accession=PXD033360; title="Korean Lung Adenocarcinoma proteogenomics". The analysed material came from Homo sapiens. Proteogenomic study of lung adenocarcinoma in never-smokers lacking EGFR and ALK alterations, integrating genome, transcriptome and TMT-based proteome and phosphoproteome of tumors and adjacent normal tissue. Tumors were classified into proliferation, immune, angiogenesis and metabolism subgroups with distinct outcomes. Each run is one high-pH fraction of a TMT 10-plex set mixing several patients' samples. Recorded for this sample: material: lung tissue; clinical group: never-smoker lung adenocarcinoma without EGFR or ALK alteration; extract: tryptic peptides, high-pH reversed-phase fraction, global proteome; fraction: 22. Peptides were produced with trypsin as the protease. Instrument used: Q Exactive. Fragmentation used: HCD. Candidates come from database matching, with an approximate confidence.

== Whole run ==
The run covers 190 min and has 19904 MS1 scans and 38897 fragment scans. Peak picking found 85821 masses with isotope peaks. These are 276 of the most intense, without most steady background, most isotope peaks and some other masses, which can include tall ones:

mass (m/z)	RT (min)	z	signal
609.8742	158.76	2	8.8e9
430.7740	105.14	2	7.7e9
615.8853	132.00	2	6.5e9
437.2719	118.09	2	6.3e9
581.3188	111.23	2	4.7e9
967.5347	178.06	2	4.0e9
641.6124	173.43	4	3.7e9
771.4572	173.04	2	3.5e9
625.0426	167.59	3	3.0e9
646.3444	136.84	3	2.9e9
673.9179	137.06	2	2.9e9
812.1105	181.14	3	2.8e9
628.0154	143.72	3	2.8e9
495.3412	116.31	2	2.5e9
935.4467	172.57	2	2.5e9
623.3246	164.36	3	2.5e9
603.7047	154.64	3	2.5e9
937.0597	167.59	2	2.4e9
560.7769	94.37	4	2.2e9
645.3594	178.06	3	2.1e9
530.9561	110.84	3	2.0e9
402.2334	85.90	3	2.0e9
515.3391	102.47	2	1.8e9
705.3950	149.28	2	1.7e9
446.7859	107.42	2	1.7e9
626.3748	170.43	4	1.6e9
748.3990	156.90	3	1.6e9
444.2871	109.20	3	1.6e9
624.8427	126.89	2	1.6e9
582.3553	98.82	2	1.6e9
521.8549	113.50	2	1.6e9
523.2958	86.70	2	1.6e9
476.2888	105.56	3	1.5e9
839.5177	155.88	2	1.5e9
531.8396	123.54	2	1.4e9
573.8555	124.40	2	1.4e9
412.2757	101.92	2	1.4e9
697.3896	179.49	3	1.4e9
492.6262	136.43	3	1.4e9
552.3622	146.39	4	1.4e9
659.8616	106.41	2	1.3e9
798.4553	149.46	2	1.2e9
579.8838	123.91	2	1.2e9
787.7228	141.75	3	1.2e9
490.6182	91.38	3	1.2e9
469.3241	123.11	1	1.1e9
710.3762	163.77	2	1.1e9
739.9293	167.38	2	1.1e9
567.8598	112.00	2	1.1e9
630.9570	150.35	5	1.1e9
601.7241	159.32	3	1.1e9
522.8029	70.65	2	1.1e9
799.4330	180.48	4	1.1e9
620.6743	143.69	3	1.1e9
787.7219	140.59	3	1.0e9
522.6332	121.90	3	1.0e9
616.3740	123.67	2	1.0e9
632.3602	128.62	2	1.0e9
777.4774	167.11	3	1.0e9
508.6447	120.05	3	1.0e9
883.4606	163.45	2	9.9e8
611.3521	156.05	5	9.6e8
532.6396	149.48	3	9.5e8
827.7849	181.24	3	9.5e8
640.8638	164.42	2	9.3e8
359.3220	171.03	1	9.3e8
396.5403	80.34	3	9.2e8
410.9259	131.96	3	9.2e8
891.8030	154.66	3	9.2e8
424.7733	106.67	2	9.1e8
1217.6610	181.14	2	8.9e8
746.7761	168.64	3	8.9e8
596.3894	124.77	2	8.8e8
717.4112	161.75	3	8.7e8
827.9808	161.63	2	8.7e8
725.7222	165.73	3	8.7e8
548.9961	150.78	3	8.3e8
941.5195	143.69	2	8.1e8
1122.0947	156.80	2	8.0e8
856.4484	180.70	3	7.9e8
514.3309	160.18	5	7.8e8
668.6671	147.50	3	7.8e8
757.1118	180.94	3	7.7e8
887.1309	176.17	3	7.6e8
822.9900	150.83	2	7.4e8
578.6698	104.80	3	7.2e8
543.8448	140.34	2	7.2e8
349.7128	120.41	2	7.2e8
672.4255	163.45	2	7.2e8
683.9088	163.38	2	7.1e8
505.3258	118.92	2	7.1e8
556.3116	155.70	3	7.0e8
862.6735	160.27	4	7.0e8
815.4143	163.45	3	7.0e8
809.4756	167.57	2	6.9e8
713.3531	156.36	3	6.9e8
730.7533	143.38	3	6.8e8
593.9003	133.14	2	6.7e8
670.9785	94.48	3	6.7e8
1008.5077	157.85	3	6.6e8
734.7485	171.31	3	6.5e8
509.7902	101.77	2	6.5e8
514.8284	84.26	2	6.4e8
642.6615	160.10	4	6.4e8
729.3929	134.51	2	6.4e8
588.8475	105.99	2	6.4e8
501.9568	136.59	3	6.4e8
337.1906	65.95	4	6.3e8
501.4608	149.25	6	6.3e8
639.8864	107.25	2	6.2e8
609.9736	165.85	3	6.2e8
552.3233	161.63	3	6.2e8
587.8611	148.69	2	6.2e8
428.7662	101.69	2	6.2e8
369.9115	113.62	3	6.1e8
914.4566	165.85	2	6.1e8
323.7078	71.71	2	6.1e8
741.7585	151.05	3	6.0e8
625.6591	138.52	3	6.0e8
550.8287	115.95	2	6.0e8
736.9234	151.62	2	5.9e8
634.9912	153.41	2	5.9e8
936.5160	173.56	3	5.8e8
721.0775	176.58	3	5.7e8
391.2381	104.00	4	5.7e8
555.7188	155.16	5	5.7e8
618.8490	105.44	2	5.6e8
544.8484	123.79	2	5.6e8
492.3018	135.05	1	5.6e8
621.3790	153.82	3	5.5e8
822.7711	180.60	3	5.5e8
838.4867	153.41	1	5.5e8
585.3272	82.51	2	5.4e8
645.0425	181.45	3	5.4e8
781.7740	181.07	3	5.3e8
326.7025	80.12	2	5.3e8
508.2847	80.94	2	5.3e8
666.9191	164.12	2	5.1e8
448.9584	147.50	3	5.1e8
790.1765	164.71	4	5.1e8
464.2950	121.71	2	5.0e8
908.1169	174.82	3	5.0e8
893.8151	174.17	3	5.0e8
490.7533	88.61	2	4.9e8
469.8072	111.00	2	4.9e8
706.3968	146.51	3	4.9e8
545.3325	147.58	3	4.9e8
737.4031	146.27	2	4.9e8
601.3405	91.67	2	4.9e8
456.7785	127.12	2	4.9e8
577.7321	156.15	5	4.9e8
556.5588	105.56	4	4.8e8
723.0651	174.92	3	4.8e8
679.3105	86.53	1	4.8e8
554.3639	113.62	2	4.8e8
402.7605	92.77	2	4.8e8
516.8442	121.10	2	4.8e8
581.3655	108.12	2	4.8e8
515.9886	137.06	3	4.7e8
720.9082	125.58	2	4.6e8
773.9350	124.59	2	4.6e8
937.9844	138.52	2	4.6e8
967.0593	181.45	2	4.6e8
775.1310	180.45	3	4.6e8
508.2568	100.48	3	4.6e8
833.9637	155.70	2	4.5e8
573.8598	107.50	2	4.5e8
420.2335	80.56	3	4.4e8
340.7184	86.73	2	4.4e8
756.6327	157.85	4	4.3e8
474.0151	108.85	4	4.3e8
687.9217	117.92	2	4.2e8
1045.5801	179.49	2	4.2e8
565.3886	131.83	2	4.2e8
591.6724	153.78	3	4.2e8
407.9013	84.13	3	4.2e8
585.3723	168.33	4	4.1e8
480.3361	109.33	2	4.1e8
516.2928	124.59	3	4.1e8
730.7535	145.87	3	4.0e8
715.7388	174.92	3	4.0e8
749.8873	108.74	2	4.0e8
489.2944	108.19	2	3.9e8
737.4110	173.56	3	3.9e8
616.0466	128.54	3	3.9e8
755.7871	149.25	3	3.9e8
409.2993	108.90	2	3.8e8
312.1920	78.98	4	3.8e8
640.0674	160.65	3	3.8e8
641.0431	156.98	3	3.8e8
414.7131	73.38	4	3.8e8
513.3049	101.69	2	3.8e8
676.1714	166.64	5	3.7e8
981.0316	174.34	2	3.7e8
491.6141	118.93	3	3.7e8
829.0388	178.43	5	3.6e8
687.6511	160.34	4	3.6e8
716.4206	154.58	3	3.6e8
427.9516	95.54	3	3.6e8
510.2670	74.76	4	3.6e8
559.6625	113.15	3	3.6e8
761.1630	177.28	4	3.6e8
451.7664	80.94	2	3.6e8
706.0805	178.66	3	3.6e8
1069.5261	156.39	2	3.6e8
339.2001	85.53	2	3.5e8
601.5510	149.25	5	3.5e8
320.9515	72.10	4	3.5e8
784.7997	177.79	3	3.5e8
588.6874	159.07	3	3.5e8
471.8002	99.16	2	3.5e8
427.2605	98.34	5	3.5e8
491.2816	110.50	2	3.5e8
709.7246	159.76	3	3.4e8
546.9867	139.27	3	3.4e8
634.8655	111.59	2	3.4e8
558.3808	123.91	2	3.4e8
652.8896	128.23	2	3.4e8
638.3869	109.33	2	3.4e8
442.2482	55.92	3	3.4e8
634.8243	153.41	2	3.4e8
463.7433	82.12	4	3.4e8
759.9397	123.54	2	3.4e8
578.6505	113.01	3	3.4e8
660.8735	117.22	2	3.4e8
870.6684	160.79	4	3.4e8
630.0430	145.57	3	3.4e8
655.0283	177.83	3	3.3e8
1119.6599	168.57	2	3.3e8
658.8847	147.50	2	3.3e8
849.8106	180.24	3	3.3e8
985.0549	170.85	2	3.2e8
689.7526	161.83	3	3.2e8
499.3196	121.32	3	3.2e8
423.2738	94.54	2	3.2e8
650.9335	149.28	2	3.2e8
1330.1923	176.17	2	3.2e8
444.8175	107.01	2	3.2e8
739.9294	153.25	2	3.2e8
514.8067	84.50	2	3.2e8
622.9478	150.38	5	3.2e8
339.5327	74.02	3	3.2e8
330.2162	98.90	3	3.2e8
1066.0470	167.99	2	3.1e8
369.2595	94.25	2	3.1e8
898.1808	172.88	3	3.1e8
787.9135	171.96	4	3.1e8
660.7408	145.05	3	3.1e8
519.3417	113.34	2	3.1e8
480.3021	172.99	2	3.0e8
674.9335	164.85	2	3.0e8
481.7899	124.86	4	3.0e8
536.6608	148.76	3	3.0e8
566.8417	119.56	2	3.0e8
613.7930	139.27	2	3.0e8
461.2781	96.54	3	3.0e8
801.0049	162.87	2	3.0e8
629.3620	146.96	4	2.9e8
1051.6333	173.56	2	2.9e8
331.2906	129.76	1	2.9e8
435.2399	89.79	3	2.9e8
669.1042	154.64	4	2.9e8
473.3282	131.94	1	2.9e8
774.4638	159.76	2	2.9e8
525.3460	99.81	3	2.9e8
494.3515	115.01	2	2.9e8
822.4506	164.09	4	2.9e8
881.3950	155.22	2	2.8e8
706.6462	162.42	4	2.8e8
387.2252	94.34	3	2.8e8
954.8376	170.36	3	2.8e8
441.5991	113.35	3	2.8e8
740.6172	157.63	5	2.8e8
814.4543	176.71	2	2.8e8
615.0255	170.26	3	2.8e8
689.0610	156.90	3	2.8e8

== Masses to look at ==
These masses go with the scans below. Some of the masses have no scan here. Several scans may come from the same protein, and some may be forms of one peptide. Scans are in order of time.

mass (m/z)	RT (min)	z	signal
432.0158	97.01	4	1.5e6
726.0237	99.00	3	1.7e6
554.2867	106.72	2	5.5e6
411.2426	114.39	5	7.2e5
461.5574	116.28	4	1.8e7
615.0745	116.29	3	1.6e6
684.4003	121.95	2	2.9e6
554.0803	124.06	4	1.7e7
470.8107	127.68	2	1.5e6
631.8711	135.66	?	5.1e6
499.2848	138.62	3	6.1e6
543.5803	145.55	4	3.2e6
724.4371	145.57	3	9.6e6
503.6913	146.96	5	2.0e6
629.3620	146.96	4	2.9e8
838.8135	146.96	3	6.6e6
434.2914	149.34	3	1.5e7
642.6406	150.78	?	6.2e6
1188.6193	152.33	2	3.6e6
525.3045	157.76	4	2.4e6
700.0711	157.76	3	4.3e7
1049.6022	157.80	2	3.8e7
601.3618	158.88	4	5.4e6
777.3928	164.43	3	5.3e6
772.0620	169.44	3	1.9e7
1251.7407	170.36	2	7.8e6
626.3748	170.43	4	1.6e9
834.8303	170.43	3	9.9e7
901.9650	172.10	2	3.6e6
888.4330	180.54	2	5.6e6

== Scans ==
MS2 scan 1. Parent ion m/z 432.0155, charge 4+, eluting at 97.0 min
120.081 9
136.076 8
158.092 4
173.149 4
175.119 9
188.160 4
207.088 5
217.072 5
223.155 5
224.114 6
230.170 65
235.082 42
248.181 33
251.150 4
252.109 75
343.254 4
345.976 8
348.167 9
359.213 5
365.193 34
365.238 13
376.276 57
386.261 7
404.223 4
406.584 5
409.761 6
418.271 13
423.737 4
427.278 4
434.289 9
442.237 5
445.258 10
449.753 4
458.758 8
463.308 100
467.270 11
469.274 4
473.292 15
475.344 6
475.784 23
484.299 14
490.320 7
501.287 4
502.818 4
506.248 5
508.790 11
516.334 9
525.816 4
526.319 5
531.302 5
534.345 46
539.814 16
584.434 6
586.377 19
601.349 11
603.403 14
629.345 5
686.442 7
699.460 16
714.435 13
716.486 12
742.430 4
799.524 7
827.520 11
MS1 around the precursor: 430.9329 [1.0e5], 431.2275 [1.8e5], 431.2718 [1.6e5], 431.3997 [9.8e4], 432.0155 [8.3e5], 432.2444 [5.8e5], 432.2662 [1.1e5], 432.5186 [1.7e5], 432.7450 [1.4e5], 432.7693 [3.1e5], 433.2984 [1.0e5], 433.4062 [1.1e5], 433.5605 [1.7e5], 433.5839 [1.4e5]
Putative IDs:
#1 NHIIK(tmt)DQLASK(tmt) (0.99)
From: Transforming growth factor-beta-induced protein ig-h3 (TGFBI, Q15582)
Ions assigned:
ion	m/z
y(2)-H2O++	223.155
a(2)	224.114
intact tag	230.170
b(2)-NH3	235.082
internal HI	251.150
b(2)	252.109
b(3)-NH3	348.167
b(3)	365.193
y(1)	376.276
b(5)-NH3++	409.761
b(5)++	418.271
y(2)	463.308
b(6)-NH3++	467.270
internal K(tmt)D	473.292
b(6)++	475.784
y(3)-H2O	516.334
b(7)-NH3++	531.302
y(3)	534.345
b(7)++	539.814
internal IIK(tmt)	584.434
internal IK(tmt)D	586.377
internal K(tmt)DQ	601.349
internal IIK(tmt)D	699.460
internal IK(tmt)DQ	714.435

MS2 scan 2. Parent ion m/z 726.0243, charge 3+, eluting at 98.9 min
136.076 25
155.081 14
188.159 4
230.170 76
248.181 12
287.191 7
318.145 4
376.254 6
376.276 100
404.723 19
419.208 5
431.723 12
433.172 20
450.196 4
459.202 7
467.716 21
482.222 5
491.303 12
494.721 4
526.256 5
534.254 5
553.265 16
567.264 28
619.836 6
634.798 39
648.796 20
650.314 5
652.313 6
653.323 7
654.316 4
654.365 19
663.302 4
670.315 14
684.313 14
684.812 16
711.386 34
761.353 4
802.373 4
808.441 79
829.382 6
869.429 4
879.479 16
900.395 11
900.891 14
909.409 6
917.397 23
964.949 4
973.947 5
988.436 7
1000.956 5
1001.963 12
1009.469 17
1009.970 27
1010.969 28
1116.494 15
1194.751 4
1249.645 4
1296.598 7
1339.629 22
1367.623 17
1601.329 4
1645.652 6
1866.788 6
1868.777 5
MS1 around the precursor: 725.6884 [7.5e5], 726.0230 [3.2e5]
Putative IDs:
#1 (tmt)-GSC(cam)ERDAQYAPGYDK(tmt) as its M+1 isotope (0.99)
From: Complement factor B (CFB, P00751)
Ions assigned:
ion	m/z
imm Y	136.076
internal PG	155.081
intact tag	230.170
b(1)	287.191
internal PGY	318.145
y(1)	376.276
y(5)++	404.723
internal PGYD	433.172
b(6)-NH3++	459.202
b(6)++	467.716
y(2)	491.303
b(7)-NH3++	494.721
b(3)	534.254
b(8)++	567.264
b(9)++	648.796
y(3)	654.365
b(4)	663.302
b(10)++	684.313
b(10)++ iso1	684.812
y(4)	711.386
b(12)++	761.353
b(5)-NH3	802.373
y(5)	808.441
y(6)	879.479
b(14)++	900.395
b(14)++ iso1	900.891
b(6)-NH3	917.397
b(7)-NH3	988.436
b(8)-NH3	1116.494
y(10)-NH3	1339.629
b(10)	1367.623

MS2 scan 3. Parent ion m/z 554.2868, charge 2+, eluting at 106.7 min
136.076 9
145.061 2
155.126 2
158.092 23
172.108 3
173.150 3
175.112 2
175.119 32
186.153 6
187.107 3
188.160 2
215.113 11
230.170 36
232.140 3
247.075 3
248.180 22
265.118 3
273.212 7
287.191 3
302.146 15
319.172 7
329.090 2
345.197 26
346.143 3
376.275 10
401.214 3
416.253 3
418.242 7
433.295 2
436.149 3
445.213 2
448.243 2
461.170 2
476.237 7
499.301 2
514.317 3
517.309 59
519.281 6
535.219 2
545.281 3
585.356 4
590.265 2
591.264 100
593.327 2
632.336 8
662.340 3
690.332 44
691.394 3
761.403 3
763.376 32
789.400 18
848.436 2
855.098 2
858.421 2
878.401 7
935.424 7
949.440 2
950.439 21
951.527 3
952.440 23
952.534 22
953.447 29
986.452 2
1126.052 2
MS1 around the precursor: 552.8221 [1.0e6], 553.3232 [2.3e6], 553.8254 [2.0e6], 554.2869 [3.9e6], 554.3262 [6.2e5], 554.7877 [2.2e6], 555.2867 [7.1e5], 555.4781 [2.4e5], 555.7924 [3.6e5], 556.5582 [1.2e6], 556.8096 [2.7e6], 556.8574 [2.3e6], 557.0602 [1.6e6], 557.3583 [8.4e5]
Putative IDs:
#1 (tmt)-DMDVVSGR (0.99)
From: Fibulin-5 (FBLN5, Q9UBX5)
Ions assigned:
ion	m/z
internal SG	145.061
y(1)-NH3	158.092
y(1)	175.119
internal VS	187.107
y(2)-NH3	215.113
intact tag	230.170
y(2)	232.140
internal MD	247.075
y(3)-NH3	302.146
y(3)	319.172
b(1)	345.197
internal MDV	346.143
y(4)-NH3	401.214
y(4)	418.242
internal MDVV	445.213
a(2)	448.243
b(2)	476.237
y(5)-H2O	499.301
y(5)	517.309
prec-H2O++	545.281
b(3)	591.264
y(6)	632.336
a(4)	662.340
b(4)	690.332
a(5)	761.403
y(7)	763.376
b(5)	789.400
b(6)-H2O	858.421

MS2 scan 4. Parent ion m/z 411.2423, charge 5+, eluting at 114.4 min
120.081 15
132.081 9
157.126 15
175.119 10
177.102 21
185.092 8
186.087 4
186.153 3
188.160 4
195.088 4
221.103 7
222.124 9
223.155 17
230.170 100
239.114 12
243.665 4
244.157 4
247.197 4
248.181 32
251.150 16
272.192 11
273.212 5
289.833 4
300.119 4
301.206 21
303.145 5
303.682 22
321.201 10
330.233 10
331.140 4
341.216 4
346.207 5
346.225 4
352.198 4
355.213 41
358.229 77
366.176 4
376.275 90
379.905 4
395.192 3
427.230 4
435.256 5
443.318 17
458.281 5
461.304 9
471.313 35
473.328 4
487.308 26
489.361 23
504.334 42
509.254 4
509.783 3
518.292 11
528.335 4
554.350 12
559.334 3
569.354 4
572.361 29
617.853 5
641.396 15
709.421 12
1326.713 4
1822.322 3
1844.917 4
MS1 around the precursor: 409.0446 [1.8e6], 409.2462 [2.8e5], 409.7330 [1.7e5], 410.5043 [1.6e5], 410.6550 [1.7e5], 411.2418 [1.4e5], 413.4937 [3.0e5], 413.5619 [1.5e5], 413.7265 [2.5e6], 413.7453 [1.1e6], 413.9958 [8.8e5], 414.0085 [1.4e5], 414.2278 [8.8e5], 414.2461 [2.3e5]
Putative IDs:
#1 (tmt)-AGLTHLITM(ox)DLHQK(tmt) (0.75)
#2 (tmt)-AGLTHIITM(ox)DLHQK(tmt) (0.15)
Mass alone cannot separate the I and L versions.
From: Phosphoribosyl pyrophosphate synthase-associated protein 1 (PRPSAP1, Q14558) (or a close relative)
Ions assigned, assuming the first:
ion	m/z
internal TH-H2O	221.103
internal HL-CO	223.155
intact tag	230.170
internal TH	239.114
y(2)-NH3++	244.157
internal HL	251.150
a(1)	273.212
b(1)	301.206
y(3)++	321.201
a(2)	330.233
b(5)-H2O++	346.207
internal LTH	352.198
b(5)++	355.213
b(2)	358.229
internal DLH	366.176
y(1)	376.275
y(5)++	435.256
a(3)	443.318
b(3)	471.313
y(2)-NH3	487.308
y(2)	504.334
b(4)-H2O	554.350
b(4)	572.361
y(3)	641.396
b(5)	709.421

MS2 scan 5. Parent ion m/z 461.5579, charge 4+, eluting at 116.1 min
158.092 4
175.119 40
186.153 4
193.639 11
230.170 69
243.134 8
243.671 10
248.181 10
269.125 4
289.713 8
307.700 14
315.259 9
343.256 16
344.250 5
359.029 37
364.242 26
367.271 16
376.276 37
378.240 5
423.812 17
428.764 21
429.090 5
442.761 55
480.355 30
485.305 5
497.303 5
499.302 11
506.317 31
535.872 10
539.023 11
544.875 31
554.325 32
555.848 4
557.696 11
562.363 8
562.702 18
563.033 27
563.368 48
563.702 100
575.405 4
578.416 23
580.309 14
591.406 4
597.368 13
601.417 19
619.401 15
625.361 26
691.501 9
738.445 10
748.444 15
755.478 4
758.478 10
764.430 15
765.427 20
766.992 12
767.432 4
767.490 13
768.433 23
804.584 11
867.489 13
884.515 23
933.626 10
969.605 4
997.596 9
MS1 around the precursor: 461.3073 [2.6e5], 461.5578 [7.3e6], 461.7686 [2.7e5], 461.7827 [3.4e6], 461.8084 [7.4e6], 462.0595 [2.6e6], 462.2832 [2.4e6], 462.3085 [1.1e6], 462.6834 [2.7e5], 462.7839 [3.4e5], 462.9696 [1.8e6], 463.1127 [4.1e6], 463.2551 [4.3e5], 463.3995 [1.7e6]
Putative IDs:
#1 (tmt)-RQGALELIK(tmt)K(tmt) (0.99)
From: Complement C3 (C3, P01024)
Ions assigned:
ion	m/z
b(1)++	193.639
intact tag	230.170
y(2)++	367.271
y(1)	376.276
b(5)++	378.240
y(3)++	423.812
b(6)++	442.761
y(4)++	480.355
b(2)-NH3	497.303
b(7)++	499.302
y(5)-H2O++	535.872
y(5)++	544.875
b(3)-NH3	554.325
b(8)++	555.848
y(6)++	601.417
b(4)-NH3	625.361
b(5)-NH3	738.445
b(5)	755.478
b(6)-NH3	867.489
b(6)	884.515
a(7)	969.605
b(7)	997.596

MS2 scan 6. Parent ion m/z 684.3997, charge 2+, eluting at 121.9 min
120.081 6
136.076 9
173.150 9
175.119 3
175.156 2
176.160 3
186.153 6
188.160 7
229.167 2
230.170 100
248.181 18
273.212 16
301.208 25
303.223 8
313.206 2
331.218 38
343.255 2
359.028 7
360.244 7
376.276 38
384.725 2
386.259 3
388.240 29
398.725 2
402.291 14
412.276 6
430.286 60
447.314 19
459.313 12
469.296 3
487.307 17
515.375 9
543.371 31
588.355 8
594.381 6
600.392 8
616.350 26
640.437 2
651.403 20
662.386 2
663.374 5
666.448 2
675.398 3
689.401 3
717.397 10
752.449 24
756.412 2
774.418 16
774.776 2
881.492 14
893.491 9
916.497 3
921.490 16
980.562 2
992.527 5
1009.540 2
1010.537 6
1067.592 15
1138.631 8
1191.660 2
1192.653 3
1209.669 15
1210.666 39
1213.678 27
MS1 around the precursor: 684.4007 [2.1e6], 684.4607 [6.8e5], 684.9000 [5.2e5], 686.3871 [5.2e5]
Putative IDs:
#1 (tmt)-ASVETGFAK(tmt) (0.99)
From: Ferroptosis suppressor protein 1 (AIFM2, Q9BRQ8)
Ions assigned:
ion	m/z
imm F	120.081
intact tag	230.170
a(1)	273.212
b(1)	301.208
a(2)	360.244
y(1)	376.276
b(2)	388.240
y(2)-NH3	430.286
y(2)	447.314
a(3)	459.313
b(3)-H2O	469.296
b(3)	487.307
a(4)	588.355
y(3)	594.381
b(4)	616.350
y(4)	651.403
prec-H2O++	675.398
a(5)	689.401
b(5)	717.397
y(5)	752.449
b(6)-H2O	756.412
b(6)	774.418
y(6)	881.492
a(7)	893.491
b(7)	921.490
y(7)	980.562
b(8)	992.527
y(8)	1067.592

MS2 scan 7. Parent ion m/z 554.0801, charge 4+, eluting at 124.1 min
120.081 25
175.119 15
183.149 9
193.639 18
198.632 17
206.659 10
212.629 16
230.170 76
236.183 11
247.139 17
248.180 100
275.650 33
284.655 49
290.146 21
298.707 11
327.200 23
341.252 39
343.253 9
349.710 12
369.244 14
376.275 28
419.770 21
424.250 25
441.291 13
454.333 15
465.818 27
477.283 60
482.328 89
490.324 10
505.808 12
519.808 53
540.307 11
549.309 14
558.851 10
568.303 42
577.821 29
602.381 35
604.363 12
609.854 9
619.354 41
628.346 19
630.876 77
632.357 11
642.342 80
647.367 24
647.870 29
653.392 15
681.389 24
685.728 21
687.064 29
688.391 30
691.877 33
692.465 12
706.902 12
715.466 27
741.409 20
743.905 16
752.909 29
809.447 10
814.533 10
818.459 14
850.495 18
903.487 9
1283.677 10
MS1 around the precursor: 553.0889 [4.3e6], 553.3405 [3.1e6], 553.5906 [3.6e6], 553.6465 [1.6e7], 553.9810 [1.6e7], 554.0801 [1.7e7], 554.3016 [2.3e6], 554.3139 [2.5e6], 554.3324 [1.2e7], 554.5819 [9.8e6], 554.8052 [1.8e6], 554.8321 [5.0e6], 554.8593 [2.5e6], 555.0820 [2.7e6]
Putative IDs:
#1 (tmt)-RIPIEDGSGEVVLSRK(tmt) (0.99)
From: Complement C3 (C3, P01024)
Ions assigned:
ion	m/z
b(1)++	193.639
intact tag	230.170
b(3)++	298.707
y(1)	376.275
b(5)++	419.770
y(6)++	465.818
b(6)++	477.283
b(2)-NH3	482.328
b(8)-H2O++	540.307
b(8)++	549.309
y(8)++	558.851
b(9)++	577.821
y(3)-NH3	602.381
y(10)++	630.876
b(10)++	642.342
y(11)++	688.391
b(11)++	691.877
b(4)-NH3	692.465
y(4)-NH3	715.466
b(12)++	741.409
y(12)-H2O++	743.905
y(12)++	752.909
y(13)++	809.447
y(5)-NH3	814.533
b(10)	1283.677

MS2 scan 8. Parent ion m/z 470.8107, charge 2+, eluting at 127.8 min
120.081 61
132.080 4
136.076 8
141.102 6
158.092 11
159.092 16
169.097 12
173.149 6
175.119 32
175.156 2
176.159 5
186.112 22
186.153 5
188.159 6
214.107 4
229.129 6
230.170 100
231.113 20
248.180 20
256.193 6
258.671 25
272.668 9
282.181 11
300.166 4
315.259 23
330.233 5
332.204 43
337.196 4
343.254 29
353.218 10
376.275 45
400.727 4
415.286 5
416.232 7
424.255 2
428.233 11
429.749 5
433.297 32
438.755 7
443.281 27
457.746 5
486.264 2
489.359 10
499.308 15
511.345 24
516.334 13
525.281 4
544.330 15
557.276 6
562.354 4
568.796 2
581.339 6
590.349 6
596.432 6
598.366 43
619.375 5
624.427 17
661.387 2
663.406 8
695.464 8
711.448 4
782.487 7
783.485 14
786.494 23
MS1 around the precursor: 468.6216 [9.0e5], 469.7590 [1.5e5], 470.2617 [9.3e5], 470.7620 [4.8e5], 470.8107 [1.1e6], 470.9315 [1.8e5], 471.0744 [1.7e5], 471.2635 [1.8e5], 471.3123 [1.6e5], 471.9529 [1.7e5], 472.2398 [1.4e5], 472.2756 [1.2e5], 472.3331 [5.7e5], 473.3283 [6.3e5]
Putative IDs:
#1 (tmt)-LPALAAR (0.90)
From: ATPase MORC2 (MORC2, Q9Y6X9) (or a close relative)
Ions assigned:
ion	m/z
y(1)-NH3	158.092
y(1)	175.119
y(2)-NH3	229.129
intact tag	230.170
internal PAL	282.181
y(3)-NH3	300.166
a(1)	315.259
b(1)	343.254
internal PALA	353.218
internal PALAA	424.255
b(3)	511.345
y(6)-NH3	581.339
a(4)	596.432
y(6)	598.366
b(4)	624.427
b(5)	695.464

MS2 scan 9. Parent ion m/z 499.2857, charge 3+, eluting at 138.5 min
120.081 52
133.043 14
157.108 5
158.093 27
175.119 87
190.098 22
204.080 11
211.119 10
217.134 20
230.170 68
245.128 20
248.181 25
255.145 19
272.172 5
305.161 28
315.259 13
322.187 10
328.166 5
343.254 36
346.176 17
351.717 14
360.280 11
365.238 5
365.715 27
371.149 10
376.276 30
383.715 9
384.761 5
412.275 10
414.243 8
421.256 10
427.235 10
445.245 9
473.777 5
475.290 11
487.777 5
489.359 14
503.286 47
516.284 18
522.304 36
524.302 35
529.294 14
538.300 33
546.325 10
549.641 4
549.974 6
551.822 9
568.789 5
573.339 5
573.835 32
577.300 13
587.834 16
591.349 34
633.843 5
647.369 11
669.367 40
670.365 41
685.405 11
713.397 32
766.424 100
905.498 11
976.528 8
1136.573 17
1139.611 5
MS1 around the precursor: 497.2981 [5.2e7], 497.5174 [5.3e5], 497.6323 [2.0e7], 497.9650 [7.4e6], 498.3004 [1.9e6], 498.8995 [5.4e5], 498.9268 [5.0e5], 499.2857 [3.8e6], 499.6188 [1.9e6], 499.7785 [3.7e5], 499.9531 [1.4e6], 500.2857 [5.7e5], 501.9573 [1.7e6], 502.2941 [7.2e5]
Putative IDs:
#1 (tmt)-IC(cam)ARPFTVFR (0.99)
From: Pre-mRNA-splicing factor RBM22 (RBM22, Q9NW64)
Ions assigned:
ion	m/z
imm F	120.081
imm C(cam)	133.043
y(1)-H2O	157.108
y(1)-NH3	158.093
y(1)	175.119
internal PF-CO	217.134
intact tag	230.170
internal PF	245.128
y(2)-NH3	305.161
a(1)	315.259
y(2)	322.187
internal PFT-H2O	328.166
b(1)	343.254
internal PFT	346.176
b(4)++	365.715
y(6)++	383.715
b(5)++	414.243
y(3)	421.256
internal PFTV	445.245
a(2)	475.290
b(6)++	487.777
b(2)	503.286
y(4)	522.304
b(7)-H2O++	529.294
b(7)++	538.300
a(3)	546.325
y(9)-NH3++	568.789
y(9)++	577.300
b(8)++	587.834
y(5)	669.367
b(4)-NH3	713.397
y(6)	766.424
y(7)-NH3	905.498
y(8)-NH3	976.528
y(9)-NH3	1136.573

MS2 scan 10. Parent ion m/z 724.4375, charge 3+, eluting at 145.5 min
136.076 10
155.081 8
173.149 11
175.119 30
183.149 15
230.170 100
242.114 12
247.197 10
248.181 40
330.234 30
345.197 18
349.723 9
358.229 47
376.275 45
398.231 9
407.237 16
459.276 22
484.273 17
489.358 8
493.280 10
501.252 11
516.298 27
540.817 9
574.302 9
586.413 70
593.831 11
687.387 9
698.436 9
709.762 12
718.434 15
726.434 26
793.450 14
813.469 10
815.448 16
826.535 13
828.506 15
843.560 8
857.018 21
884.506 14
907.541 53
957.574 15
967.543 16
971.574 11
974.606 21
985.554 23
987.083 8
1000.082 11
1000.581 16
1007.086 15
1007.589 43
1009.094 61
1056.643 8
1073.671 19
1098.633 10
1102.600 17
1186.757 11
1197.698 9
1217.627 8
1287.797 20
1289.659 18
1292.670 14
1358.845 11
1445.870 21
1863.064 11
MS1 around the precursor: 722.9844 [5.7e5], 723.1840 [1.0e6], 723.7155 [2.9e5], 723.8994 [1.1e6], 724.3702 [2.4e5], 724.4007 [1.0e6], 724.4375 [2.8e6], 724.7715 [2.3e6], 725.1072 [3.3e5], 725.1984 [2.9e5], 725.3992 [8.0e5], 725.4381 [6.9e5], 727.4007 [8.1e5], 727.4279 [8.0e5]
Putative IDs:
#1 (tmt)-QTGPISATLVMTRPIK(tmt) (0.99)
From: Fibulin-5 (FBLN5, Q9UBX5)
Ions assigned:
ion	m/z
internal GP	155.081
intact tag	230.170
a(1)	330.234
b(1)	358.229
y(1)	376.275
b(2)	459.276
y(2)	489.358
b(3)	516.298
y(3)	586.413
a(5)	698.436
prec-H2O+++	718.434
b(5)	726.434
b(13)++	793.450
b(6)	813.469
y(5)-NH3	826.535
y(13)++	828.506
y(5)	843.560
y(14)++	857.018
b(7)	884.506
y(15)++	907.541
y(6)-NH3	957.574
b(8)-H2O	967.543
y(6)	974.606
b(8)	985.554
y(7)-NH3	1056.643
y(7)	1073.671
b(9)	1098.633
y(8)	1186.757
b(10)	1197.698
y(9)	1287.797
y(10)	1358.845
y(11)	1445.870

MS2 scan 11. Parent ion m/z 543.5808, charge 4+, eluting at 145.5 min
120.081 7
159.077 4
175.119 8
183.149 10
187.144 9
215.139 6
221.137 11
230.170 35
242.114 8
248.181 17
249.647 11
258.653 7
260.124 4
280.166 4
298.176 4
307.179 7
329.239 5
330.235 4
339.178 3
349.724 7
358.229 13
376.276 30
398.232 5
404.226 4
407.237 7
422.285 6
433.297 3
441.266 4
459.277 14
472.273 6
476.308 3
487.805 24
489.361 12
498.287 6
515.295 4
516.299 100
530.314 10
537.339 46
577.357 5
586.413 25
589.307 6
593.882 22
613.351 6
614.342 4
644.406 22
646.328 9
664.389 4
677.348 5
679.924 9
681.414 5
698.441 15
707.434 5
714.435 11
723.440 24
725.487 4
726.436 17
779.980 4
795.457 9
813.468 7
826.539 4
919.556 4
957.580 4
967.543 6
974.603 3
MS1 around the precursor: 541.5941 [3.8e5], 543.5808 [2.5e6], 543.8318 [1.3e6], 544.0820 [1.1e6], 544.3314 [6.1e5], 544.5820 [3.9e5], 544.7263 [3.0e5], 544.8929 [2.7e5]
The same neutral mass as scan 10, at another charge and at about the same time. Recurring here: that scan's b(2), b(3), b(5), b(6), y(1), y(2), y(3) and y(6).
Putative IDs:
#1 (tmt)-QTGPISATLVMTRPIK(tmt) (0.99)
From: Fibulin-5 (FBLN5, Q9UBX5)
Ions assigned:
ion	m/z
internal TG	159.077
internal TL-CO	187.144
internal TL	215.139
intact tag	230.170
internal SAT-H2O	242.114
internal SAT	260.124
internal PIS-H2O	280.166
internal PIS	298.176
a(1)	330.235
b(1)	358.229
y(1)	376.276
y(5)++	422.285
b(2)-H2O	441.266
b(2)	459.277
y(6)++	487.805
y(2)	489.361
b(3)-H2O	498.287
b(3)	516.299
y(7)++	537.339
y(3)	586.413
y(8)++	593.882
b(4)	613.351
y(9)++	644.406
y(10)++	679.924
a(5)	698.441
y(11)-H2O++	714.435
y(11)++	723.440
y(4)-NH3	725.487
b(5)	726.436
y(12)++	779.980
b(6)-H2O	795.457
b(6)	813.468
y(5)-NH3	826.539
y(6)-NH3	957.580
b(8)-H2O	967.543
y(6)	974.603

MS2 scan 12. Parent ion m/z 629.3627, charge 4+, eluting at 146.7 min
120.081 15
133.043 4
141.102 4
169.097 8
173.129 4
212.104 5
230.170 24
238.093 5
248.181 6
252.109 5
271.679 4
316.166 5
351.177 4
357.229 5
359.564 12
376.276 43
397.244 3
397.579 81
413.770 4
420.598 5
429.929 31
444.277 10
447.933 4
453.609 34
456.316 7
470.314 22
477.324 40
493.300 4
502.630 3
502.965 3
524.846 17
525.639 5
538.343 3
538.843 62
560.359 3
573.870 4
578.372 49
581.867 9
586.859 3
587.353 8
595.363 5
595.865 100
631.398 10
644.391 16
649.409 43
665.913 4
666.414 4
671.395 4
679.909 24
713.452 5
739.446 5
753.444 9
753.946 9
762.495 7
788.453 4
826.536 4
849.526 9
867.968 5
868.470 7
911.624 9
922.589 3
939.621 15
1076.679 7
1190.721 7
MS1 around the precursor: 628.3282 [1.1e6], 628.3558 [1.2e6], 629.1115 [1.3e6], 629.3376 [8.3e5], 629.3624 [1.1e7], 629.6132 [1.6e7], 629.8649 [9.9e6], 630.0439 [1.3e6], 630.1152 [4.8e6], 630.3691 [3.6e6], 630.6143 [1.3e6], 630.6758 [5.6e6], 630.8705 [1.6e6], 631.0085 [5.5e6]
Putative IDs:
#1 (tmt)-VRVELLHNPAFC(cam)SLATTK(tmt) (0.99)
From: Complement C3 (C3, P01024)
Ions assigned:
ion	m/z
imm F	120.081
imm C(cam)	133.043
internal PA-CO	141.102
internal PA	169.097
internal NP	212.104
intact tag	230.170
internal HN	252.109
internal PAF	316.166
b(4)++	357.229
b(7)+++	359.564
y(1)	376.276
b(8)+++	397.579
b(5)++	413.770
b(9)+++	429.929
b(10)+++	453.609
b(6)++	470.314
y(2)	477.324
b(11)+++	502.630
b(11)+++ iso1	502.965
b(7)++	538.843
y(3)-H2O	560.359
y(3)	578.372
b(8)-H2O++	586.859
b(8)-NH3++	587.353
b(8)++	595.865
y(4)-H2O	631.398
b(9)++	644.391
y(4)	649.409
b(10)-NH3++	671.395
b(10)++	679.909
b(4)	713.452
b(11)++	753.444
b(11)++ iso1	753.946
y(5)	762.495
b(5)	826.536
y(6)	849.526
b(13)-H2O++	867.968
b(13)-NH3++	868.470
a(6)	911.624
b(6)-NH3	922.589
b(6)	939.621
b(7)	1076.679
b(8)	1190.721

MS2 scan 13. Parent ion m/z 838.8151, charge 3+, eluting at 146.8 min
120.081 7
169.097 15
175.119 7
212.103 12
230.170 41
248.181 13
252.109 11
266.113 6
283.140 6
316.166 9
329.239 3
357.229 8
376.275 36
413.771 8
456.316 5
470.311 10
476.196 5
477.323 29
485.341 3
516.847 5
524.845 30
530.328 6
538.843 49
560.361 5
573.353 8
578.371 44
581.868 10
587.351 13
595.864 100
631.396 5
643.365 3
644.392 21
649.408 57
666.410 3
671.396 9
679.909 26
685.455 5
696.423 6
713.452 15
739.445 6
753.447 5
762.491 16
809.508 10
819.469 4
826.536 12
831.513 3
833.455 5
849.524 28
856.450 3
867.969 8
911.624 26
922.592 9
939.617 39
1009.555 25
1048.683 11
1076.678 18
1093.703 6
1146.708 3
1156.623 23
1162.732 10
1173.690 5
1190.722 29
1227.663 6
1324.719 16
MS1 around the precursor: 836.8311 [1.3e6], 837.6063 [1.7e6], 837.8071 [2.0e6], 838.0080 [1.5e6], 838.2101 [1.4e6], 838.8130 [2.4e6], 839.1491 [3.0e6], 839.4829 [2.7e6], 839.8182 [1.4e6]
The same neutral mass as scan 12, at another charge and at about the same time. Shared peaks include scan 12's b(10)++, b(11)++, y(1), y(2), y(3), y(4), y(5) and y(6).
Putative IDs:
#1 (tmt)-VRVELLHNPAFC(cam)SLATTK(tmt) (0.99)
From: Complement C3 (C3, P01024)
Ions assigned:
ion	m/z
imm F	120.081
internal PA	169.097
internal NP	212.103
intact tag	230.170
internal HN	252.109
internal NPA	283.140
internal PAF	316.166
b(1)	329.239
b(4)++	357.229
y(1)	376.275
b(5)++	413.771
b(6)++	470.311
internal PAFC(cam)	476.196
y(2)	477.323
b(2)	485.341
b(7)-NH3++	530.328
b(7)++	538.843
y(3)-H2O	560.361
y(3)	578.371
b(8)-NH3++	587.351
b(8)++	595.864
y(4)-H2O	631.396
b(9)++	644.392
y(4)	649.408
b(10)-NH3++	671.396
b(10)++	679.909
a(4)	685.455
b(4)-NH3	696.423
b(4)	713.452
b(11)++	753.447
y(5)	762.491
b(5)-NH3	809.508
b(5)	826.536
y(6)-H2O	831.513
b(12)++	833.455
y(6)	849.524
b(13)-H2O++	867.969
a(6)	911.624
b(6)-NH3	922.592
b(6)	939.617
y(7)	1009.555
a(7)	1048.683
b(7)	1076.678
y(8)	1156.623
a(8)	1162.732
b(8)-NH3	1173.690
b(8)	1190.722
y(9)	1227.663
y(10)	1324.719

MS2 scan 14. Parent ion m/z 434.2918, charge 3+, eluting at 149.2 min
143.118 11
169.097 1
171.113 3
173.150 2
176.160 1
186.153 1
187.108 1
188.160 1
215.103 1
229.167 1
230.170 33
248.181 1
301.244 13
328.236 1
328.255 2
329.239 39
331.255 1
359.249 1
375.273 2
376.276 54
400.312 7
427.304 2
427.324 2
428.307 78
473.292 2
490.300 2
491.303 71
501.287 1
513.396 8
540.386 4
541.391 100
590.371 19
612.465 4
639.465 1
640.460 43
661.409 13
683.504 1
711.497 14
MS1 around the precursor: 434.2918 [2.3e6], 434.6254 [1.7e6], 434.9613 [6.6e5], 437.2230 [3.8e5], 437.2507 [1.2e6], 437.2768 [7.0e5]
Putative IDs:
#1 (tmt)-VVLVAVDK(tmt) (0.99)
From: Complement C3 (C3, P01024)
Ions assigned:
ion	m/z
internal VA-CO	143.118
internal VA	171.113
internal VD-CO	187.108
internal VD	215.103
intact tag	230.170
a(1)	301.244
b(1)	329.239
y(1)-NH3	359.249
y(1)	376.276
a(2)	400.312
b(2)	428.307
y(2)-H2O	473.292
y(2)	491.303
a(3)	513.396
b(3)	541.391
y(3)	590.371
a(4)	612.465
b(4)	640.460
y(4)	661.409
a(5)	683.504
b(5)	711.497

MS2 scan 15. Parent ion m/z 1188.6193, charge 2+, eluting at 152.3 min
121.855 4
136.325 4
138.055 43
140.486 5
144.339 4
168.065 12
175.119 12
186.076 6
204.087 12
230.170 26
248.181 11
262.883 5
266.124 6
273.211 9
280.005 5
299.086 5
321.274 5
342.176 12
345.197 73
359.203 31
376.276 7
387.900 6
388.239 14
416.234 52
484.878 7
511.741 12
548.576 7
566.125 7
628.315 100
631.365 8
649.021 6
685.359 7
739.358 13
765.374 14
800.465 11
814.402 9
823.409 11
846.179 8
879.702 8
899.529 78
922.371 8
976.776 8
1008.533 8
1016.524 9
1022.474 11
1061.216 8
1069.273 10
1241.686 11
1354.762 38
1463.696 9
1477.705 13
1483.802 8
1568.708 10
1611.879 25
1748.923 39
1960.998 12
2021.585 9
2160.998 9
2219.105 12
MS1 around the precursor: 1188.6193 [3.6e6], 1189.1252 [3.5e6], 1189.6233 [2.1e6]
Putative IDs:
#1 (tmt)-DAPDHQELNLDVSLQLPSR (0.99)
From: Complement C3 (C3, P01024)
Ions assigned:
ion	m/z
y(1)	175.119
intact tag	230.170
internal HQ	266.124
y(3)-NH3	342.176
b(1)	345.197
y(3)	359.203
a(2)	388.239
b(2)	416.234
b(4)	628.315
b(11)++	739.358
b(5)	765.374
y(7)	800.465
b(13)-H2O++	823.409
y(8)	899.529
y(18)++	1016.524
b(7)	1022.474
y(11)	1241.686
y(12)	1354.762
b(11)	1477.705
y(13)	1483.802
y(14)	1611.879
y(15)	1748.923
y(17)	1960.998

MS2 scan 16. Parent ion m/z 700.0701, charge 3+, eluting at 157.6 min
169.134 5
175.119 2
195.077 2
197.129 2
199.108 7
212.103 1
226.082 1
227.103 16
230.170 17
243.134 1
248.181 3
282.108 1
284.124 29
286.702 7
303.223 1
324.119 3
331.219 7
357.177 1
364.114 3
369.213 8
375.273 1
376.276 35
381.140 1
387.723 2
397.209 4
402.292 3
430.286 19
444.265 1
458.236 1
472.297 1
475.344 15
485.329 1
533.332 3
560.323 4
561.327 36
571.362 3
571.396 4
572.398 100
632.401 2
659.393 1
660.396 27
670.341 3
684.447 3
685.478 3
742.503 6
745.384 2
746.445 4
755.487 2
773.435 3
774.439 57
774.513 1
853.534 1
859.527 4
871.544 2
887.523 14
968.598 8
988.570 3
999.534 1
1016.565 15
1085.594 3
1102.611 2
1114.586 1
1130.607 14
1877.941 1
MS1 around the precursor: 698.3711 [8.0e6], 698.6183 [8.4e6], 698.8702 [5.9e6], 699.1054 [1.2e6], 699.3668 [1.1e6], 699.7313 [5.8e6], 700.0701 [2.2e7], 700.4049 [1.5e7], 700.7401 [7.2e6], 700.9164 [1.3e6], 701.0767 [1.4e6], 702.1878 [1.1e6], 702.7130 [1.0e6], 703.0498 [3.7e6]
Putative IDs:
#1 (tmt)-TVMVNIENPEGIPVK(tmt) (0.99)
From: Complement C3 (C3, P01024)
Ions assigned:
ion	m/z
internal PV-CO	169.134
internal PV	197.129
internal PE-CO	199.108
internal NP	212.103
internal PE	227.103
intact tag	230.170
internal IE	243.134
internal PEG	284.124
y(3)++	286.702
a(1)	303.223
b(1)	331.219
internal NIE	357.177
y(1)	376.276
internal PEGI	397.209
a(2)	402.292
b(2)	430.286
y(2)	475.344
a(3)	533.332
b(3)	561.327
y(3)	572.398
a(4)	632.401
b(4)	660.396
y(4)	685.478
y(5)	742.503
a(5)	746.445
b(5)	774.439
y(6)-H2O	853.534
a(6)	859.527
y(6)	871.544
b(6)	887.523
y(7)	968.598
a(7)	988.570
b(7)-NH3	999.534
b(7)	1016.565
a(8)	1102.611
b(8)	1130.607

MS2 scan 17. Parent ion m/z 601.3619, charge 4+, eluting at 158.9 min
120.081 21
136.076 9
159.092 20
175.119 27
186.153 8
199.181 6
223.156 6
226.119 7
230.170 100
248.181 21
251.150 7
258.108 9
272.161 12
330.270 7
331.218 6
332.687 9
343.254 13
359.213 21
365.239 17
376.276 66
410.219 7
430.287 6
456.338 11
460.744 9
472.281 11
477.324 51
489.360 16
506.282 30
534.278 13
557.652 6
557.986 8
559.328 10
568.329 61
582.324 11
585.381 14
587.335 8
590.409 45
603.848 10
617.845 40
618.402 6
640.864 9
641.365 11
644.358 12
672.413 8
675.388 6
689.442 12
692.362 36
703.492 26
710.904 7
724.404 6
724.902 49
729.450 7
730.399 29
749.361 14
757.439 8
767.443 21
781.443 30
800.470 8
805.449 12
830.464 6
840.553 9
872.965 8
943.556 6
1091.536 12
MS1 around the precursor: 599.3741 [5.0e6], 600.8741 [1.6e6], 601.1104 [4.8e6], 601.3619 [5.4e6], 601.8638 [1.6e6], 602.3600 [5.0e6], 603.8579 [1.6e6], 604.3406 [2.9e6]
Putative IDs:
#1 (tmt)-EFWLGNDK(tmt)IHLLTK(tmt) as its M+1 isotope (0.99)
From: Fibroleukin (FGL2, Q14314)
Ions assigned:
ion	m/z
imm F	120.081
imm W	159.092
intact tag	230.170
a(1)	331.218
b(1)	359.213
y(1)	376.276
y(2)	477.324
b(2)	506.282
internal NDK(tmt)	587.335
y(3)	590.409
internal GNDK(tmt)	644.358
b(3)	692.362
y(4)	703.492
b(8)++	724.902
b(9)++	781.443
b(4)	805.449
y(5)	840.553
b(7)	1091.536

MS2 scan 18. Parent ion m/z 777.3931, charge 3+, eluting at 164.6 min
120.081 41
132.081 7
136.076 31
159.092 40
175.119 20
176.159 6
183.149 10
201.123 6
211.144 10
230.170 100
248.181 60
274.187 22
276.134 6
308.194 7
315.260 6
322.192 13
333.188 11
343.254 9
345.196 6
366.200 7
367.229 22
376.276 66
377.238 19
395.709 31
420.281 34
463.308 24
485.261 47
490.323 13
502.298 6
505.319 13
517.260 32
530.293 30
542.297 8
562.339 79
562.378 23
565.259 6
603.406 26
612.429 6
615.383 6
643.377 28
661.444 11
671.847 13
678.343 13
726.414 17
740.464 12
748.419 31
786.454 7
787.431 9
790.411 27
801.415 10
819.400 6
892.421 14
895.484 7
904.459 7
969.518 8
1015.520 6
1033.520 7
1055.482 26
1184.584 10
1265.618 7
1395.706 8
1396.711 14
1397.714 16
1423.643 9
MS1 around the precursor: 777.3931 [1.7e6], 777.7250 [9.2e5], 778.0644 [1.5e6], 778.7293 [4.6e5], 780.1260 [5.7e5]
Putative IDs:
#1 (tmt)-HYLM(ox)WGLSSDFWGEK(tmt) (0.99)
From: Complement C3 (C3, P01024)
Ions assigned:
ion	m/z
imm F	120.081
imm Y	136.076
imm W	159.092
internal LS	201.123
intact tag	230.170
b(3)++	322.192
y(4)-NH3++	366.200
b(1)	367.229
y(1)	376.276
b(4)++	395.709
a(2)	502.298
y(2)	505.319
b(6)++	517.260
b(2)	530.293
y(3)	562.339
a(3)	615.383
b(3)	643.377
b(4)-CH4SO	726.414
y(4)	748.419
b(4)	790.411
y(5)	895.484
b(6)-CH4SO	969.518
b(6)	1033.520
y(8)	1184.584

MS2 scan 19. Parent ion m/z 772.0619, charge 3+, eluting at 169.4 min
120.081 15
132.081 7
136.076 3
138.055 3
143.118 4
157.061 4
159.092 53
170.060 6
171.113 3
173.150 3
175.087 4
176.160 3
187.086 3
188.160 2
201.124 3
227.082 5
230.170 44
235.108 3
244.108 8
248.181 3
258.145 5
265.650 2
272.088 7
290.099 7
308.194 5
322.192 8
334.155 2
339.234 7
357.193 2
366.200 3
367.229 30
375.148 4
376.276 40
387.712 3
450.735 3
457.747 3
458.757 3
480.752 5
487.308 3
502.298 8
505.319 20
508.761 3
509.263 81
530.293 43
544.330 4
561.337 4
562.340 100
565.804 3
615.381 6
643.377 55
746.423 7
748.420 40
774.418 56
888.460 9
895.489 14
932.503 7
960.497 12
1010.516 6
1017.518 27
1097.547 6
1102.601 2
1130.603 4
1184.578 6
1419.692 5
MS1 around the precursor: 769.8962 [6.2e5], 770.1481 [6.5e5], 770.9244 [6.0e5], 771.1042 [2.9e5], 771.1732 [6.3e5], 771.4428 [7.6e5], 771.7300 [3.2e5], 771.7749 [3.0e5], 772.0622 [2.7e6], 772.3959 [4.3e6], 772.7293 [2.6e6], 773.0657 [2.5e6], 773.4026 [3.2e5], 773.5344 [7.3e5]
Relative to scan 18, this peptide measures about 15.99 Da lighter. The peaks in common include scan 18's b(3), b(3)++, y(1), y(2), y(3), y(4), y(5) and y(8). Moved by the same mass, divided by the ion's charge: scan 18's b(4) to 774.418, b(4)++ to 387.712, b(6) to 1017.518, b(6)++ to 509.263.
Putative IDs:
#1 (tmt)-HYLMWGLSSDFWGEK(tmt) (0.99)
From: Complement C3 (C3, P01024)
Ions assigned:
ion	m/z
imm F	120.081
imm Y	136.076
internal GL-CO	143.118
imm W	159.092
internal GL	171.113
internal LS	201.124
intact tag	230.170
internal WG	244.108
internal GLS	258.145
b(2)++	265.650
internal SSD-H2O	272.088
internal SSD	290.099
b(3)++	322.192
internal FW	334.155
a(1)	339.234
internal WGL	357.193
y(4)-NH3++	366.200
b(1)	367.229
internal MWG	375.148
y(1)	376.276
b(4)++	387.712
b(5)++	480.752
y(2)-H2O	487.308
a(2)	502.298
y(2)	505.319
b(6)++	509.263
b(2)	530.293
y(3)-H2O	544.330
y(3)	562.340
b(7)++	565.804
a(3)	615.381
b(3)	643.377
a(4)	746.423
y(4)	748.420
b(4)	774.418
y(5)	895.489
a(5)	932.503
b(5)	960.497
y(6)	1010.516
b(6)	1017.518
y(7)	1097.547
a(7)	1102.601
b(7)	1130.603
y(8)	1184.578
b(10)	1419.692

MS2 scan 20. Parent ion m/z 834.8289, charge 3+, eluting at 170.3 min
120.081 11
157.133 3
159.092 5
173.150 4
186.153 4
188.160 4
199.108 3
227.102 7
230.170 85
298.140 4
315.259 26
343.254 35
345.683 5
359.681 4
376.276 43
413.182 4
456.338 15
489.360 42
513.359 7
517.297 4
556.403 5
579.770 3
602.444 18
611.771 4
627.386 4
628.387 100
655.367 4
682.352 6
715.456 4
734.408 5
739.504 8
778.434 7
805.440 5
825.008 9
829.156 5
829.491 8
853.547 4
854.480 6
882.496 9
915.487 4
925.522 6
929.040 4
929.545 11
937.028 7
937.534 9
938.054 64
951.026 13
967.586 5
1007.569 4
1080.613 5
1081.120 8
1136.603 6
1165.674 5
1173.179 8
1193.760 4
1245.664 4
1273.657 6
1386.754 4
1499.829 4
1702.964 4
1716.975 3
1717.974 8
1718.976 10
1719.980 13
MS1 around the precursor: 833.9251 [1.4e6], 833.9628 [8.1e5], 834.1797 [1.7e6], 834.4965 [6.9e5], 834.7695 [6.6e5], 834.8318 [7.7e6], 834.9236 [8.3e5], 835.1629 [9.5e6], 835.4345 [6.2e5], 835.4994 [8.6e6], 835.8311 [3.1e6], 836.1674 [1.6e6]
Putative IDs:
#1 (tmt)-ILGDPEALRDLLNNHILK(tmt) (0.99)
From: Transforming growth factor-beta-induced protein ig-h3 (TGFBI, Q15582)
Ions assigned:
ion	m/z
internal PE-CO	199.108
internal PE	227.102
intact tag	230.170
internal PEA	298.140
a(1)	315.259
b(1)	343.254
y(1)	376.276
b(2)	456.338
y(2)	489.360
b(3)	513.359
y(3)	602.444
b(4)	628.387
b(10)++	655.367
internal PEALRD	682.352
y(4)	739.504
y(12)++	825.008
prec-NH3+++	829.156
prec-NH3+++ iso1	829.491
y(5)	853.547
b(6)	854.480
b(14)++	882.496
b(7)	925.522
y(14)-H2O++	929.040
y(14)-NH3++	929.545
y(14)++	938.054
b(15)++	951.026
y(6)	967.586
b(16)++	1007.569
y(17)++	1080.613
y(17)++ iso1	1081.120
y(8)	1193.760

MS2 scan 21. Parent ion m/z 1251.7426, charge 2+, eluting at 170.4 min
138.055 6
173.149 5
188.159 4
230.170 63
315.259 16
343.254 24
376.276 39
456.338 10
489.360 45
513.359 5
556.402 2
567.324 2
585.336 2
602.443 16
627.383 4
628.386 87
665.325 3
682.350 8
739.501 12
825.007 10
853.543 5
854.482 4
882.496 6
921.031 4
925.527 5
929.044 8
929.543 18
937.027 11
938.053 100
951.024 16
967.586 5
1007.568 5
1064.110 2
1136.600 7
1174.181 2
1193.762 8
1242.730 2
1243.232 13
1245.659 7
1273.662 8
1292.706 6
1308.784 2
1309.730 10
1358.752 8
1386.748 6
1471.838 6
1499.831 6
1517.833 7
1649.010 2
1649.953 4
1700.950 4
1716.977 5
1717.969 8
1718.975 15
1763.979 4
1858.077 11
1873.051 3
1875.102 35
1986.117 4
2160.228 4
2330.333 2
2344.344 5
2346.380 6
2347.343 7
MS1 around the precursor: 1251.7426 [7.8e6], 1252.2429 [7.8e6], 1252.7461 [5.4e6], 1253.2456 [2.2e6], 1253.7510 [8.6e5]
The same neutral mass as scan 20, in a different charge state and at about the same time. Recurring here: scan 20's y(2), y(3), y(4), y(5), y(6), y(8), y(12)++ and y(14)++.
Putative IDs:
#1 (tmt)-ILGDPEALRDLLNNHILK(tmt) (0.99)
From: Transforming growth factor-beta-induced protein ig-h3 (TGFBI, Q15582)
Ions assigned:
ion	m/z
intact tag	230.170
a(1)	315.259
b(1)	343.254
y(1)	376.276
b(2)	456.338
y(2)	489.360
b(3)	513.359
internal PEALR	567.324
y(3)	602.443
b(4)	628.386
internal PEALRD	682.350
y(4)	739.501
y(12)++	825.007
y(5)	853.543
b(6)	854.482
b(14)++	882.496
b(7)	925.527
y(14)-H2O++	929.044
y(14)-NH3++	929.543
y(14)++	938.053
b(15)++	951.024
y(6)	967.586
b(16)++	1007.568
b(17)++	1064.110
y(8)	1193.762
prec-H2O++	1242.730
prec-NH3++	1243.232
b(10)-NH3	1292.706
y(9)	1308.784
b(10)	1309.730
y(12)	1649.010
b(13)	1649.953
b(14)	1763.979
y(14)-NH3	1858.077
y(14)	1875.102
y(17)	2160.228

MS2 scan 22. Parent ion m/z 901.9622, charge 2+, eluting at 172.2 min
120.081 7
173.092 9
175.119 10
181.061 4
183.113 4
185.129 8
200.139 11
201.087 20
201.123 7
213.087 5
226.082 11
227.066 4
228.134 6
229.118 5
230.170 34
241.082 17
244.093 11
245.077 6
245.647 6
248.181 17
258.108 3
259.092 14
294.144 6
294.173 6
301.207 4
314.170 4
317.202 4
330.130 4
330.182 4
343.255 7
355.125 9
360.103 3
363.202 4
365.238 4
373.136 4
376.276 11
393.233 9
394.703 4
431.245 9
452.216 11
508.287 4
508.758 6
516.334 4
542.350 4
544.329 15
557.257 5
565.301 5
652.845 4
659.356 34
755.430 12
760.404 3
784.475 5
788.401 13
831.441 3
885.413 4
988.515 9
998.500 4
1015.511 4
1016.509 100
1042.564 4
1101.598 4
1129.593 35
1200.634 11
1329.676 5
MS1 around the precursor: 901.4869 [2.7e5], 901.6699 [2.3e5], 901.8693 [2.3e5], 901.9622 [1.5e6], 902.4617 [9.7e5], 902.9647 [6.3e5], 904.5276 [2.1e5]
Putative IDs:
#1 (tmt)-SNLDEDIIAEENIV (0.99)
From: Complement C3 (C3, P01024)
Ions assigned:
ion	m/z
intact tag	230.170
internal IAE	314.170
b(1)	317.202
internal AEE	330.130
internal EEN-H2O	355.125
internal DED	360.103
internal EEN	373.136
b(2)	431.245
a(3)	516.334
b(3)	544.329
b(4)	659.356
a(5)	760.404
b(5)	788.401
b(6)-H2O	885.413
a(7)	988.515
b(7)-H2O	998.500
b(7)	1016.509
a(8)	1101.598
b(8)	1129.593
b(9)	1200.634
b(10)	1329.676

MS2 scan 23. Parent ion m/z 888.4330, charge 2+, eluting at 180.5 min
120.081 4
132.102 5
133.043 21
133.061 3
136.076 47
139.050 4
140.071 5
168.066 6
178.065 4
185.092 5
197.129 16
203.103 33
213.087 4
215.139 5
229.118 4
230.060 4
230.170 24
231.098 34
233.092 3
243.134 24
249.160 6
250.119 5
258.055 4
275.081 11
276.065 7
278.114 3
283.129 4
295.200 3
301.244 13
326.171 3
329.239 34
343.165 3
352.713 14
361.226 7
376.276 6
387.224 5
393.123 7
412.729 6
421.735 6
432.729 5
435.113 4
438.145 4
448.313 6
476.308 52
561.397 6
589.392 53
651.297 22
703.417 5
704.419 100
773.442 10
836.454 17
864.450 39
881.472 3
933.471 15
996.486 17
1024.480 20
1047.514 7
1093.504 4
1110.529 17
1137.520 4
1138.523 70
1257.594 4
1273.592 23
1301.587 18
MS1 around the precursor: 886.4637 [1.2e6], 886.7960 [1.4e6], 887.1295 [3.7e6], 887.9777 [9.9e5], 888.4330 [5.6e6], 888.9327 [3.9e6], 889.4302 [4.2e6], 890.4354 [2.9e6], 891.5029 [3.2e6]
Putative IDs:
#1 (tmt)-VFLDC(cam)C(cam)NYITEL (0.99)
From: Complement C3 (C3, P01024)
Ions assigned:
ion	m/z
imm F	120.081
y(1)	132.102
imm C(cam)	133.043
imm Y	136.076
internal IT-H2O	197.129
internal TE-CO	203.103
internal TE-H2O	213.087
internal IT	215.139
internal LD	229.118
intact tag	230.170
internal TE	231.098
y(2)-H2O	243.134
internal NY-CO	250.119
internal C(cam)N	275.081
internal DC(cam)	276.065
internal NY	278.114
a(1)	301.244
b(1)	329.239
internal C(cam)C(cam)N	435.113
internal C(cam)NY	438.145
a(2)	448.313
b(2)	476.308
a(3)	561.397
b(3)	589.392
b(4)	704.419
a(5)	836.454
b(5)	864.450
a(6)	996.486
b(6)	1024.480
a(7)	1110.529
b(7)	1138.523
a(8)	1273.592
b(8)	1301.587

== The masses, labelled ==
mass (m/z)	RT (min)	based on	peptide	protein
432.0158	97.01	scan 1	NHIIK(tmt)DQLASK(tmt)	TGFBI
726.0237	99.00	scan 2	(tmt)-GSC(cam)ERDAQYAPGYDK(tmt) as its M+1 isotope	CFB
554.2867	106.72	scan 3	(tmt)-DMDVVSGR	FBLN5
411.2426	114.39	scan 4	(tmt)-AGLTHLITM(ox)DLHQK(tmt) (I or L uncertain)	PRPSAP1 (or a close relative)
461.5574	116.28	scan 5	(tmt)-RQGALELIK(tmt)K(tmt)	C3
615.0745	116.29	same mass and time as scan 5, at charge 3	(tmt)-RQGALELIK(tmt)K(tmt)	C3
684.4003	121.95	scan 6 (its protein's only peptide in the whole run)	(tmt)-ASVETGFAK(tmt)	AIFM2 (rests on one peptide)
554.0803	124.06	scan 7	(tmt)-RIPIEDGSGEVVLSRK(tmt)	C3
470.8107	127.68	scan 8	(tmt)-LPALAAR	MORC2 (or a close relative)
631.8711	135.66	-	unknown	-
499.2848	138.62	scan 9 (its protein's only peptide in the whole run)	(tmt)-IC(cam)ARPFTVFR	RBM22 (rests on one peptide)
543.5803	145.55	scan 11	(tmt)-QTGPISATLVMTRPIK(tmt)	FBLN5
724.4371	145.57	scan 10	(tmt)-QTGPISATLVMTRPIK(tmt)	FBLN5
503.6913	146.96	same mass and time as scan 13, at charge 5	(tmt)-VRVELLHNPAFC(cam)SLATTK(tmt)	C3
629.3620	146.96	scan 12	(tmt)-VRVELLHNPAFC(cam)SLATTK(tmt)	C3
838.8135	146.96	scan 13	(tmt)-VRVELLHNPAFC(cam)SLATTK(tmt)	C3
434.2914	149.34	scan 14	(tmt)-VVLVAVDK(tmt)	C3
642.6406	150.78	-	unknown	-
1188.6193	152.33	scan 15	(tmt)-DAPDHQELNLDVSLQLPSR	C3
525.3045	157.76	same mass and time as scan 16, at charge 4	(tmt)-TVMVNIENPEGIPVK(tmt)	C3
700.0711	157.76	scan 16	(tmt)-TVMVNIENPEGIPVK(tmt)	C3
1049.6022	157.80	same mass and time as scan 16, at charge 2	(tmt)-TVMVNIENPEGIPVK(tmt)	C3
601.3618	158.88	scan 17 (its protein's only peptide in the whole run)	(tmt)-EFWLGNDK(tmt)IHLLTK(tmt) as its M+1 isotope	FGL2 (rests on one peptide)
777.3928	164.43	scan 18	(tmt)-HYLM(ox)WGLSSDFWGEK(tmt)	C3
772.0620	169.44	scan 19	(tmt)-HYLMWGLSSDFWGEK(tmt)	C3
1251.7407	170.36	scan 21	(tmt)-ILGDPEALRDLLNNHILK(tmt)	TGFBI
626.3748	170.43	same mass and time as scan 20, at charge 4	(tmt)-ILGDPEALRDLLNNHILK(tmt)	TGFBI
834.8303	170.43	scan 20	(tmt)-ILGDPEALRDLLNNHILK(tmt)	TGFBI
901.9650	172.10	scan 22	(tmt)-SNLDEDIIAEENIV	C3
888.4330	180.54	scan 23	(tmt)-VFLDC(cam)C(cam)NYITEL	C3

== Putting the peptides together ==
- Scans 1, 20 and 21: 2 peptides of Transforming growth factor-beta-induced protein ig-h3 (TGFBI, Q15582). These scans cover residues 296-313 and 437-447 of its 683 residues.
- Scans 3, 10 and 11: 2 peptides of Fibulin-5 (FBLN5, Q9UBX5). These scans cover residues 352-359 and 396-411 of its 448 residues.
- Scans 5, 7, 12, 13, 14, 15, 16, 18, 19, 22 and 23: 9 peptides of Complement C3 (C3, P01024). These scans cover residues 162-176, 290-305, 593-600, 723-734, 749-762, 862-879, 1042-1051, 1285-1303 and 1601-1615 of its 1663 residues.